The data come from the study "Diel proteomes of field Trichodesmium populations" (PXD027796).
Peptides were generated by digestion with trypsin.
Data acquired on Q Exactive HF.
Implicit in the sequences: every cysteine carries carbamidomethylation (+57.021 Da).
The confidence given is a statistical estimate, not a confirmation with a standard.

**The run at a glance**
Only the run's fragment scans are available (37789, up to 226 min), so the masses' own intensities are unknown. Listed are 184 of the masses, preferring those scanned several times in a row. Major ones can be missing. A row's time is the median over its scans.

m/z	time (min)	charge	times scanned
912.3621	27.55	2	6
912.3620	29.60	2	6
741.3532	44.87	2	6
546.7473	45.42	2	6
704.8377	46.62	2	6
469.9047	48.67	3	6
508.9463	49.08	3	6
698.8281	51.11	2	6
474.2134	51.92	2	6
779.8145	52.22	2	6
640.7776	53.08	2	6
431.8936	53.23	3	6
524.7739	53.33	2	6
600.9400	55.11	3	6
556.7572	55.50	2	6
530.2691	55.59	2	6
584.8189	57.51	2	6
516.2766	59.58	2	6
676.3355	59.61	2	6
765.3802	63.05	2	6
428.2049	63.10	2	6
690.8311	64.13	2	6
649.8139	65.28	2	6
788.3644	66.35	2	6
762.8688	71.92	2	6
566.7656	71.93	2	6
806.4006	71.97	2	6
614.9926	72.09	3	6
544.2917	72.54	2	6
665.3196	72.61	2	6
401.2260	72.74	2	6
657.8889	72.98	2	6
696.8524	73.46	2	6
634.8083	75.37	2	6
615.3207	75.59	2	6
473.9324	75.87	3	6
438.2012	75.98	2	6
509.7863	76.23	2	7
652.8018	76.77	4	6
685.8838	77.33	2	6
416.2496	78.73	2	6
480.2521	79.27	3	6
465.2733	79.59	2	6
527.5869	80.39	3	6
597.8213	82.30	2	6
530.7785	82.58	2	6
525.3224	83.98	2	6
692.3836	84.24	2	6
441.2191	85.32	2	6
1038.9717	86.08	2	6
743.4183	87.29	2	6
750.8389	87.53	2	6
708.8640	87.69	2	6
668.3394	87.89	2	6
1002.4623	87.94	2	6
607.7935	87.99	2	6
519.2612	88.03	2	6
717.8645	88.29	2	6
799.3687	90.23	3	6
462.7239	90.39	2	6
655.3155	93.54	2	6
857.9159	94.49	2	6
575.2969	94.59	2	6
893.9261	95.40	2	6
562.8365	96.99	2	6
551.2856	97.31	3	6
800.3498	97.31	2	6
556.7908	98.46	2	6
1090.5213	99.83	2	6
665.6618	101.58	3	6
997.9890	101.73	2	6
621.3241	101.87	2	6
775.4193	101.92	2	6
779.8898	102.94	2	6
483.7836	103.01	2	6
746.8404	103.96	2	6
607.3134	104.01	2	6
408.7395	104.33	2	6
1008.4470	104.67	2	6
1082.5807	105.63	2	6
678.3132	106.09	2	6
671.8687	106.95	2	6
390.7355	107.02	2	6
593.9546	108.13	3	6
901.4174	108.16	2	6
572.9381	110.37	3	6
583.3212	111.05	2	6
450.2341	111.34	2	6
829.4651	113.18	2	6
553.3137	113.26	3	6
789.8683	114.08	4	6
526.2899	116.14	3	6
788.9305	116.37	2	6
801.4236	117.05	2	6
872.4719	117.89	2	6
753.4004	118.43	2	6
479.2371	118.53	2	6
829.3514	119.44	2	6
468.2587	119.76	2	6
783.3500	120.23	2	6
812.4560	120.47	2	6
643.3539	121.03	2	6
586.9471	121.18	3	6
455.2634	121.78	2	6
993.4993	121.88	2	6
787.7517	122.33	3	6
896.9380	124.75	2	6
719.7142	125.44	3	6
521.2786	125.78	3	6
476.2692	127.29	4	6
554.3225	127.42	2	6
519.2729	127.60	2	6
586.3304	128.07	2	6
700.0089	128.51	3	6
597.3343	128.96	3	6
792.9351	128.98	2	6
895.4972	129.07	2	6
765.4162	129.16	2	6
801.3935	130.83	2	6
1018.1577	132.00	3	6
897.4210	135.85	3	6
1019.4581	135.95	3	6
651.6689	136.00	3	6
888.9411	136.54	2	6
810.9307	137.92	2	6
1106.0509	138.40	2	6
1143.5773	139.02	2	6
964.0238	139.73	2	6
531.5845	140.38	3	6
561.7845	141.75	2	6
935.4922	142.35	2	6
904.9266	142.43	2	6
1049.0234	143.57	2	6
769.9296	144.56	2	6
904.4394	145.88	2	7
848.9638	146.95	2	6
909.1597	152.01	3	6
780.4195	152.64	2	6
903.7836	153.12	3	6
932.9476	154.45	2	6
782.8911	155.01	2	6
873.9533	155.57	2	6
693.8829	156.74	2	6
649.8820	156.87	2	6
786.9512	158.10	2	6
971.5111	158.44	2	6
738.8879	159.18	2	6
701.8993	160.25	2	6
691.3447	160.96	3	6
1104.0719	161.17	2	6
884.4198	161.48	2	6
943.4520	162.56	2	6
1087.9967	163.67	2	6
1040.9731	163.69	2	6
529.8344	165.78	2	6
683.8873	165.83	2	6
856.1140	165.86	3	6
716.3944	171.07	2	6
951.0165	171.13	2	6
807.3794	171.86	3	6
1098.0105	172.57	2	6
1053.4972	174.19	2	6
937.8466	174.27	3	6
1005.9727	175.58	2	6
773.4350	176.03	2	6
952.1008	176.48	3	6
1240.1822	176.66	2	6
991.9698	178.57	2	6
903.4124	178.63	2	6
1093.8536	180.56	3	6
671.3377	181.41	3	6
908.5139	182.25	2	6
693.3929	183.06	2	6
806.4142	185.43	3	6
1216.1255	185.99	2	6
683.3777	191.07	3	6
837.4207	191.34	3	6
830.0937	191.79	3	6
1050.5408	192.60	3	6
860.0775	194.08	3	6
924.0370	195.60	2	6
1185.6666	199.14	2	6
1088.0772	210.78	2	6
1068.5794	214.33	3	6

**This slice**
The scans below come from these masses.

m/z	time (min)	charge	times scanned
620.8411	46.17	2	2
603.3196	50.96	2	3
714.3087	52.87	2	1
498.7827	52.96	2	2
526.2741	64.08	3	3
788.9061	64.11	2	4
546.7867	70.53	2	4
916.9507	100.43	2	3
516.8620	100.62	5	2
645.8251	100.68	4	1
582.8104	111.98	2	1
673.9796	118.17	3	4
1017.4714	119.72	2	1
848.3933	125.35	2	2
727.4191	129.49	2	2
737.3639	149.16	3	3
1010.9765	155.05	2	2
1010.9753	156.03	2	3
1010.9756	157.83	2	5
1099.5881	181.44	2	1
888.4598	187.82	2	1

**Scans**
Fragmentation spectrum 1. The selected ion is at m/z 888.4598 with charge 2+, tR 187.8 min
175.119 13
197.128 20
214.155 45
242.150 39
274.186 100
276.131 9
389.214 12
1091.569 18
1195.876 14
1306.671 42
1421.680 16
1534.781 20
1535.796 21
Assignment: none found

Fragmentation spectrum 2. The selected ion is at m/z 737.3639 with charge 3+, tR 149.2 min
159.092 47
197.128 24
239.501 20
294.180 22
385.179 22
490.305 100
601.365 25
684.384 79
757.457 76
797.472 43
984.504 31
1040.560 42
Assignment: VGPM[Oxidation]NNGDGLAQGWLGHPVFK
Confidence in the match: high, 90%
Ions assigned: 294.180 y2; 197.128 y3²⁺; 490.305 y4; 684.384 y6; 797.472 y7; 1040.560 y9; 159.092 immonium W

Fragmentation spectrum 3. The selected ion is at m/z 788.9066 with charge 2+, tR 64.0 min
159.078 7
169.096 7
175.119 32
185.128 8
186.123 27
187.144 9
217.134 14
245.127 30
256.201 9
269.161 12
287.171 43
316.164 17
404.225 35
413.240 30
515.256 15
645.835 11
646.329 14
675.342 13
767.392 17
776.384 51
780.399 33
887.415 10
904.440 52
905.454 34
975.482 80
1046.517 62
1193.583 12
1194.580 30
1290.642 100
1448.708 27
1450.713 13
Assignment: KGTPFAAQTAAESAAR
Confidence in the match: very high, 99%
Ions assigned: 175.119 y1; 404.225 y4; 675.342 y7; 776.384 y8; 904.440 y9; 975.482 y10; 1046.517 y11; 1193.583 y12; 1290.642 y13; 1448.708 y15; 186.123 b2; 287.171 b3; 515.256 y5-H2O; 887.415 y9-NH3; 169.096 b2-NH3; 269.161 b3-H2O; 780.399 parent-NH3²⁺; 159.078 internal GT; 217.134 internal PF-CO; 245.127 internal PF; 316.164 internal PFA

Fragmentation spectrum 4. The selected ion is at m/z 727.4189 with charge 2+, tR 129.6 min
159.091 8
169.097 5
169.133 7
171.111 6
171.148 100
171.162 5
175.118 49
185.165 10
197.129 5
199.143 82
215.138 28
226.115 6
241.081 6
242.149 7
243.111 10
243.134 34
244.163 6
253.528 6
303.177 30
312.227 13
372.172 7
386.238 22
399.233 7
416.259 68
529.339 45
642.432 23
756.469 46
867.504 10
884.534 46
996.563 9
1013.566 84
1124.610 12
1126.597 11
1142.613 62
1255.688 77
Assignment: no peptide assigned

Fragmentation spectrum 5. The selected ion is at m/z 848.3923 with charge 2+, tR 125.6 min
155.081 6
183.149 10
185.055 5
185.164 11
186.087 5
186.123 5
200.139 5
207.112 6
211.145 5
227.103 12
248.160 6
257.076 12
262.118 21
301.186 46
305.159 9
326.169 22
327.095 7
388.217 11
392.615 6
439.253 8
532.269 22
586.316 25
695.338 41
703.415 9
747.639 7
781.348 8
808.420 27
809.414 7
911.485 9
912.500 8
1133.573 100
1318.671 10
Assignment: no reliable match

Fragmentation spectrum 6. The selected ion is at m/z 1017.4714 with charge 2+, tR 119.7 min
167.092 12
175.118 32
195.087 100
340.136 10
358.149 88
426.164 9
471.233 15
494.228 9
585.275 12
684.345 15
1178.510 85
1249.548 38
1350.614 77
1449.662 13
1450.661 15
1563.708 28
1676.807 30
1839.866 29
Assignment: GHYLNVTAPTCEE[Methyl]MLER
Confidence in the match: very low, 30%
Next best: GHYLNVTAPTCEEMLE[Methyl]R [very low, 30%]; GHYLNVTAPTCE[Methyl]EMLER [very low, 30%]
Ions assigned (top candidate): 175.118 y1; 1178.510 y9; 1249.548 y10; 1449.662 y12; 1563.708 y13; 1676.807 y14; 1839.866 y15; 195.087 b2; 358.149 b3; 471.233 b4; 585.275 b5; 684.345 b6; 340.136 b3-H2O; 167.092 a2; 1450.661 y12+i

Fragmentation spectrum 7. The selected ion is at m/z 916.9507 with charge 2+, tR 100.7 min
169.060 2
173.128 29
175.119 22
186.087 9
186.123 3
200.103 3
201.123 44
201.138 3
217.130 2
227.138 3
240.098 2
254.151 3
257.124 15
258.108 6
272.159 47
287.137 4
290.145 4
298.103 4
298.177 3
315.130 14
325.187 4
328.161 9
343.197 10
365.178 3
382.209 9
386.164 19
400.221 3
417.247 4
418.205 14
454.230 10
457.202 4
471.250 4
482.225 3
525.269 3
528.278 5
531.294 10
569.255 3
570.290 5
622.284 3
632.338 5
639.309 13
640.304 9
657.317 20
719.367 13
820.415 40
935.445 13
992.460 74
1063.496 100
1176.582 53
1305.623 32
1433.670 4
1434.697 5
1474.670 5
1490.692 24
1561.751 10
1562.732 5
Assignment: SLAAGQEIAGDTST[Formyl]LQDK
Confidence in the match: moderate, 70%
Next best: SLAAGQEIAGDTS[Formyl]TLQDK [very low, 15%]
Ions assigned (top candidate): 719.367 y6; 820.415 y7; 935.445 y8; 992.460 y9; 1063.496 y10; 1176.582 y11; 1305.623 y12; 1433.670 y13; 1490.692 y14; 1561.751 y15; 201.123 b2; 272.159 b3; 343.197 b4; 400.221 b5; 528.278 b6; 657.317 b7; 254.151 b3-H2O; 325.187 b4-H2O; 382.209 b5-H2O; 639.309 b7-H2O; 640.304 b7-NH3; 173.128 a2; 186.087 internal GQ; 200.103 internal AAG; 240.098 internal QE-H2O; 257.124 internal AGQ; 258.108 internal QE; 315.130 internal GQE; 328.161 internal AAGQ

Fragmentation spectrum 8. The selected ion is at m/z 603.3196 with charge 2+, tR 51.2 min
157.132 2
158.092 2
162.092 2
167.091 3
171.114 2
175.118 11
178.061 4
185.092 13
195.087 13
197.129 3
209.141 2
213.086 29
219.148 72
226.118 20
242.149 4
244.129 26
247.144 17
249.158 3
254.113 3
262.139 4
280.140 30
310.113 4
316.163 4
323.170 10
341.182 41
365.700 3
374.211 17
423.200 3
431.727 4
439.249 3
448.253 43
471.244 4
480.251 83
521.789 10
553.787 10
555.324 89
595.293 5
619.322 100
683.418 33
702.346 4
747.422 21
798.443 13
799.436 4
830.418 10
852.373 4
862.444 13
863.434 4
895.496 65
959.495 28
Assignment: VFPDKPVTM[Oxidation]R
Confidence in the match: very high, 99%
Ions assigned: 175.118 y1; 423.200 y3; 619.322 y5; 747.422 y6; 374.211 y6²⁺; 862.444 y7; 431.727 y7²⁺; 959.495 y8; 480.251 y8²⁺; 553.787 y9²⁺; 247.144 b2; 158.092 y1-NH3; 555.324 y5-CH4SO; 683.418 y6-CH4SO; 365.700 y6-NH3²⁺; 798.443 y7-CH4SO; 895.496 y8-CH4SO; 448.253 y8-CH4SO²⁺; 471.244 y8-H2O²⁺; 521.789 y9-CH4SO²⁺; 219.148 a2; 185.092 internal PD-CO; 197.129 internal PV; 213.086 internal PD; 244.129 internal DK; 341.182 internal PDK

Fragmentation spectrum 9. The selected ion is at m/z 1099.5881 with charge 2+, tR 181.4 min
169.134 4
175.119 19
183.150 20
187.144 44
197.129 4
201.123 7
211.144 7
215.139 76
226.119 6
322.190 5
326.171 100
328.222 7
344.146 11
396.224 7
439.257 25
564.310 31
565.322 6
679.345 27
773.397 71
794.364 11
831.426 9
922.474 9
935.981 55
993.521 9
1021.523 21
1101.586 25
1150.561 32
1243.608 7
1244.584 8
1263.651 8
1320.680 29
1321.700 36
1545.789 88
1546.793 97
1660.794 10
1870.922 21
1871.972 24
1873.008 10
Assignment: TLLPLDPQGLEVKDDEIFR
Confidence in the match: very high, 99%
Ions assigned: 175.119 y1; 322.190 y2; 564.310 y4; 679.345 y5; 794.364 y6; 922.474 y7; 1021.523 y8; 1150.561 y9; 1263.651 y10; 1320.680 y11; 1545.789 y13; 773.397 y13²⁺; 1660.794 y14; 1870.922 y16; 935.981 y16²⁺; 215.139 b2; 328.222 b3; 197.129 b2-H2O; 187.144 a2; 183.150 internal LP-CO; 211.144 internal LP; 226.119 internal PQ; 326.171 internal PLD; 396.224 internal PQGL; 439.257 internal LPLD; 1546.793 y13+i

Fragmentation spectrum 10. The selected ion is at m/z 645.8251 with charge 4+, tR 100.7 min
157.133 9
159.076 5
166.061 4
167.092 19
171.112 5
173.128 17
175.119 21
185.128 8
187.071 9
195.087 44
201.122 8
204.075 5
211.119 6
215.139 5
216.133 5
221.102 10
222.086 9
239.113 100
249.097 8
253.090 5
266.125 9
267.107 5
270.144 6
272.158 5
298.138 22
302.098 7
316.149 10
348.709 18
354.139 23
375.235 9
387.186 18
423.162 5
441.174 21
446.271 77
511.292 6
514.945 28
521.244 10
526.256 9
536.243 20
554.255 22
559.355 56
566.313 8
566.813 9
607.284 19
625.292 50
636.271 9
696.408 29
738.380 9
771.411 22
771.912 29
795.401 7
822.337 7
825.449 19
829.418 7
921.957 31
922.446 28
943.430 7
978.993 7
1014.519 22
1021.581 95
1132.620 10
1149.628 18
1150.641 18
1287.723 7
Assignment: THDSIALGEDGPTHQPVEHIASLR
Confidence in the match: very high, 99%
Ions assigned: 175.119 y1; 375.235 y3; 446.271 y4; 559.355 y5; 696.408 y6; 348.709 y6²⁺; 825.449 y7; 1021.581 y9; 511.292 y9²⁺; 1149.628 y10; 771.411 y14²⁺; 921.957 y17²⁺; 239.113 b2; 354.139 b3; 441.174 b4; 554.255 b5; 625.292 b6; 738.380 b7; 795.401 b8; 1132.620 y10-NH3; 566.313 y10-H2O²⁺; 566.813 y10-NH3²⁺; 221.102 b2-H2O; 423.162 b4-H2O; 536.243 b5-H2O; 607.284 b6-H2O; 211.119 a2; 526.256 a5; 157.133 internal IA-CO; 159.076 internal AS; 171.112 internal LG; 173.128 internal SI-CO; 185.128 internal IA; 187.071 internal GE; 201.122 internal SI; 249.097 internal EH-H2O; 253.090 internal HD; 266.125 internal HQ; 267.107 internal EH; 272.158 internal SIA; 298.138 internal DSI-H2O; 302.098 internal GED; 316.149 internal DSI; 387.186 internal DSIA; 771.912 y14²⁺+i; 1150.641 y10+i

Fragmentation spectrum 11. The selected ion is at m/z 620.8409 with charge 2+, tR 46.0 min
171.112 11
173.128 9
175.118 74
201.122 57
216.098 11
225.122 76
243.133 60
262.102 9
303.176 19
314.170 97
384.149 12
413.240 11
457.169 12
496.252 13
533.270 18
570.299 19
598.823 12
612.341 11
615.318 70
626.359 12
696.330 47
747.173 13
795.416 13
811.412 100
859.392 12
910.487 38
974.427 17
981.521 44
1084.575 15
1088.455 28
Assignment: [Acetyl]-TVAVGRPQSQR
Confidence in the match: very high, 99%
Ions assigned: 175.118 y1; 303.176 y2; 615.318 y5; 243.133 b2; 314.170 b3; 413.240 b4; 626.359 b6; 811.412 y7-NH3; 910.487 y8-NH3; 981.521 y9-NH3; 225.122 b2-H2O; 171.112 internal VA; 216.098 internal QS

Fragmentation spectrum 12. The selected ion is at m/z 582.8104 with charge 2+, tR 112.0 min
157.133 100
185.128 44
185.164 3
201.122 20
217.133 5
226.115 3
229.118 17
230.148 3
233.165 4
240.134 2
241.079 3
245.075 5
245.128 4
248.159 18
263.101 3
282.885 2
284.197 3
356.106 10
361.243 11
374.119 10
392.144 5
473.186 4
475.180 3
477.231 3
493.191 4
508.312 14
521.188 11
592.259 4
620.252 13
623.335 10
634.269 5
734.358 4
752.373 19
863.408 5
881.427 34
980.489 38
Assignment: ALVEEDFITK
Confidence in the match: very high, 99%
Ions assigned: 248.159 y2; 361.243 y3; 508.312 y4; 623.335 y5; 752.373 y6; 881.427 y7; 980.489 y8; 185.128 b2; 284.197 b3; 230.148 y2-H2O; 863.408 y7-H2O; 157.133 a2; 201.122 internal VE-CO; 229.118 internal VE; 245.075 internal ED; 263.101 internal DF; 356.106 internal EED-H2O; 374.119 internal EED; 392.144 internal EDF; 473.186 internal VEED; 477.231 internal DFIT; 521.188 internal EEDF

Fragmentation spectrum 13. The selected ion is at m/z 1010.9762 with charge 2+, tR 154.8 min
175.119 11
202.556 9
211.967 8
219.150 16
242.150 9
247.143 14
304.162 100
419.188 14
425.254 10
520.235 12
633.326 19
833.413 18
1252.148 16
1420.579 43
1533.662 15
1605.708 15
Assignment: unassigned

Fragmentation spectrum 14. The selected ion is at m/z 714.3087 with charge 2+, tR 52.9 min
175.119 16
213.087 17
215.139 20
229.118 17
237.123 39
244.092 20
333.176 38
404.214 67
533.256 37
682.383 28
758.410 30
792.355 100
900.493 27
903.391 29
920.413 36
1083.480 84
Assignment: GGETYQCVEAGEK
Confidence in the match: very high, 99%
Ions assigned: 333.176 y3; 404.214 y4; 533.256 y5; 792.355 y7; 920.413 y8; 1083.480 y9; 244.092 b3; 903.391 y8-NH3; 229.118 internal VE

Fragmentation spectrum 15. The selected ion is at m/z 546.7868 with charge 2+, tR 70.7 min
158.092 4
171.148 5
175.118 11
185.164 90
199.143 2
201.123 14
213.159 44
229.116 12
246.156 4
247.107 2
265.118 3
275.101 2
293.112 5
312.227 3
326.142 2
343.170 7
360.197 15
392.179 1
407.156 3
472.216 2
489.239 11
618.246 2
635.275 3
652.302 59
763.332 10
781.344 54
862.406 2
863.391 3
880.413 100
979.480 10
Assignment: LVVEFENSR
Confidence in the match: high, 95%
Ions assigned: 175.118 y1; 652.302 y5; 781.344 y6; 880.413 y7; 979.480 y8; 213.159 b2; 312.227 b3; 158.092 y1-NH3; 635.275 y5-NH3; 763.332 y6-H2O; 862.406 y7-H2O; 863.391 y7-NH3; 185.164 a2; 171.148 internal VV-CO; 199.143 internal VV; 201.123 internal VE-CO; 229.116 internal VE

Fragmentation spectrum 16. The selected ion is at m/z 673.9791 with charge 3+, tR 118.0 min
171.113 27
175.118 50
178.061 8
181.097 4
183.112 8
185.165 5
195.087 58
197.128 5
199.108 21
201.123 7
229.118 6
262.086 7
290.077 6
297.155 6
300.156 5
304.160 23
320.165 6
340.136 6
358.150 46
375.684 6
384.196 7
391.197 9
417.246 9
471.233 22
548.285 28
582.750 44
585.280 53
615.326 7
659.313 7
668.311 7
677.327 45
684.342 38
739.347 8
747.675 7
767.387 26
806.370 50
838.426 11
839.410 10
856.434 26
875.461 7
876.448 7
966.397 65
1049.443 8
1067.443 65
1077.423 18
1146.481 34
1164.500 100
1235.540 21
Assignment: GHYLNVTAPTCEEMLER
Confidence in the match: very high, 99%
Ions assigned: 175.118 y1; 304.160 y2; 417.246 y3; 548.285 y4; 677.327 y5; 806.370 y6; 966.397 y7; 1067.443 y8; 1164.500 y9; 582.750 y9²⁺; 1235.540 y10; 195.087 b2; 358.150 b3; 471.233 b4; 585.280 b5; 684.342 b6; 856.434 b8; 659.313 y5-H2O; 1049.443 y8-H2O; 1146.481 y9-H2O; 340.136 b3-H2O; 767.387 b7-H2O; 384.196 b7-H2O²⁺; 838.426 b8-H2O; 839.410 b8-NH3; 668.311 parent-NH3³⁺; 171.113 internal PT-CO; 181.097 internal PT-H2O; 183.112 internal VT-H2O; 199.108 internal PT; 201.123 internal VT; 262.086 internal TC; 290.077 internal CE; 391.197 internal YLN

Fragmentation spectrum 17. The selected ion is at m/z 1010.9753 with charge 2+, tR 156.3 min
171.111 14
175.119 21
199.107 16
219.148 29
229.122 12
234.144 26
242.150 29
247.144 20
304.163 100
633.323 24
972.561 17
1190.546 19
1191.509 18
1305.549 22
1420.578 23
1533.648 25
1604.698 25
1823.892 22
Assignment: no reliable match

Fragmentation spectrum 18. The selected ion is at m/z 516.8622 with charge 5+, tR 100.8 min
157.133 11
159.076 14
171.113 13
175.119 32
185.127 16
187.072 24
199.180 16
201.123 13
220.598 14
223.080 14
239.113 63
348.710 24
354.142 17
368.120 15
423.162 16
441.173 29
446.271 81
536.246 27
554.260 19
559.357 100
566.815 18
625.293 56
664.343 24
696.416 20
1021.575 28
The same neutral mass as scan 10, in a different charge state and at about the same time. Shared peaks include scan 10's b5, b6, y1, y4, y5, y6, y6²⁺ and y9.
Assignment: THDSIALGEDGPTHQPVEHIASLR
Confidence in the match: high, 90%
Ions assigned: 175.119 y1; 446.271 y4; 559.357 y5; 696.416 y6; 348.710 y6²⁺; 1021.575 y9; 239.113 b2; 354.142 b3; 441.173 b4; 554.260 b5; 625.293 b6; 566.815 y10-NH3²⁺; 423.162 b4-H2O; 536.246 b5-H2O; 157.133 internal IA-CO; 159.076 internal AS; 171.113 internal LG; 185.127 internal IA; 187.072 internal GE; 201.123 internal SI

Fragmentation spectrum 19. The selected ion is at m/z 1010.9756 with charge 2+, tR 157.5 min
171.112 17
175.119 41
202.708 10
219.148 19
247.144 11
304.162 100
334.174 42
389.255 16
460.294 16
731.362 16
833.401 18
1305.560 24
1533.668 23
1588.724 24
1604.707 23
Assignment: unassigned

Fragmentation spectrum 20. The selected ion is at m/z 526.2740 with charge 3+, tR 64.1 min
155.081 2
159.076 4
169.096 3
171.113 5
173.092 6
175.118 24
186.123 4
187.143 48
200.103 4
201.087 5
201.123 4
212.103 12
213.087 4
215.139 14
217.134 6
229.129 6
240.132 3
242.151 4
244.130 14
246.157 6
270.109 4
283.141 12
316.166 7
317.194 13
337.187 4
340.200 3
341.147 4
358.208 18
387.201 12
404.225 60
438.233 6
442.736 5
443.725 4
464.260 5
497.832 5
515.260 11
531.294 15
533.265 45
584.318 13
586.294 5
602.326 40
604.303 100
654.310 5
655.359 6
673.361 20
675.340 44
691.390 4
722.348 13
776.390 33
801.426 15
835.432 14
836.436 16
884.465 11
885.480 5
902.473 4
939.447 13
Same neutral mass as scan 3, at another charge and at about the same time. Shared peaks include that scan's b2, y1, y4, y7 and y8.
Assignment: KGTPFAAQTAAESAAR
Confidence in the match: very high, 99%
Ions assigned: 175.118 y1; 246.157 y2; 317.194 y3; 404.225 y4; 533.265 y5; 604.303 y6; 675.340 y7; 776.390 y8; 186.123 b2; 531.294 b5; 602.326 b6; 673.361 b7; 337.187 b7²⁺; 801.426 b8; 902.473 b9; 229.129 y2-NH3; 387.201 y4-NH3; 515.260 y5-H2O; 586.294 y6-H2O; 443.725 y9-H2O²⁺; 169.096 b2-NH3; 584.318 b6-H2O; 655.359 b7-H2O; 884.465 b9-H2O; 442.736 b9-H2O²⁺; 155.081 internal TA-H2O; 159.076 internal GT; 173.092 internal TA; 200.103 internal AQ; 201.087 internal AE; 244.130 internal TAA; 316.166 internal PFA

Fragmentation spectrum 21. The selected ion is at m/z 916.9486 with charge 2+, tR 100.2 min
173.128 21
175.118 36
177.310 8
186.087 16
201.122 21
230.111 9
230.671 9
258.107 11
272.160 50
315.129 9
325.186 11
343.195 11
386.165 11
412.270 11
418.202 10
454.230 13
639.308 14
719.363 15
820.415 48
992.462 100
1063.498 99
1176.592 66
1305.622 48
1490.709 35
Assignment: SLAAGQEIAGDTS[Formyl]TLQDK
Confidence in the match: low, 45%
Next best: SLAAGQEIAGDTST[Formyl]LQDK [very low, 35%]
Ions assigned (top candidate): 719.363 y6; 820.415 y7; 992.462 y9; 1063.498 y10; 1176.592 y11; 1305.622 y12; 1490.709 y14; 201.122 b2; 272.160 b3; 343.195 b4; 325.186 b4-H2O; 639.308 b7-H2O; 173.128 a2

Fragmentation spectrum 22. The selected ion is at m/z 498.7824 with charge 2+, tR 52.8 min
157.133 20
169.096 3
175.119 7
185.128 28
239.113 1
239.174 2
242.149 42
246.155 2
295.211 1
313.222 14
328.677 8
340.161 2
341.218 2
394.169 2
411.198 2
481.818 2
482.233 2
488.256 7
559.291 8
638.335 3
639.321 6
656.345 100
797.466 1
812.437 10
Assignment: ALGVPAGNAAR
Confidence in the match: very high, 99%
Ions assigned: 175.119 y1; 246.155 y2; 488.256 y5; 559.291 y6; 656.345 y7; 328.677 y7²⁺; 812.437 y9; 185.128 b2; 242.149 b3; 341.218 b4; 639.321 y7-NH3; 157.133 a2; 313.222 a4; 169.096 internal PA; 340.161 internal PAGN; 411.198 internal PAGNA; 482.233 internal PAGNAA

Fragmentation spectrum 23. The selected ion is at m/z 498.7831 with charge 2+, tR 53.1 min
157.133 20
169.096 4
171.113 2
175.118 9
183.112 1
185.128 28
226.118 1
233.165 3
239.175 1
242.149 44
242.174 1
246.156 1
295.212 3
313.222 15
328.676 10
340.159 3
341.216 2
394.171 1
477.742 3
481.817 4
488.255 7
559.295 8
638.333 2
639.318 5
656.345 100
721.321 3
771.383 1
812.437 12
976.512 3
Same precursor as scan 22 and at about the same time. The peaks in common include that scan's b4, y1, y2, y5, y6, y7, y7²⁺ and y9.
Assignment: ALGVPAGNAAR
Confidence in the match: very high, 99%
Ions assigned: 175.118 y1; 246.156 y2; 488.255 y5; 559.295 y6; 656.345 y7; 328.676 y7²⁺; 812.437 y9; 185.128 b2; 242.149 b3; 341.216 b4; 639.318 y7-NH3; 157.133 a2; 313.222 a4; 169.096 internal PA; 171.113 internal LG; 226.118 internal PAG; 340.159 internal PAGN

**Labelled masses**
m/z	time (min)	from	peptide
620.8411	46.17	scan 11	[Acetyl]-TVAVGRPQSQR
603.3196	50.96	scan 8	VFPDKPVTM[Oxidation]R
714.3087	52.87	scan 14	GGETYQCVEAGEK
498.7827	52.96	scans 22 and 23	ALGVPAGNAAR
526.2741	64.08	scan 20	KGTPFAAQTAAESAAR
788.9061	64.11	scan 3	KGTPFAAQTAAESAAR
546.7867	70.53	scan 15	LVVEFENSR
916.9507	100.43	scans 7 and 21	SLAAGQEIAGDTST[Formyl]LQDK (site uncertain)
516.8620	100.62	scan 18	THDSIALGEDGPTHQPVEHIASLR
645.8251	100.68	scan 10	THDSIALGEDGPTHQPVEHIASLR
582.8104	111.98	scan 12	ALVEEDFITK
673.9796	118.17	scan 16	GHYLNVTAPTCEEMLER
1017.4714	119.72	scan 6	GHYLNVTAPTCEE[Methyl]MLER (site uncertain)
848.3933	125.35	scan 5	unknown
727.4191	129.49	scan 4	unknown
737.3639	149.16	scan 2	VGPM[Oxidation]NNGDGLAQGWLGHPVFK
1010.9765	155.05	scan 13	unknown
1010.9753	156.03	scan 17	unknown
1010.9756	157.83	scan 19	unknown
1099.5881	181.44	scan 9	TLLPLDPQGLEVKDDEIFR
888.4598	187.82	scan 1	unknown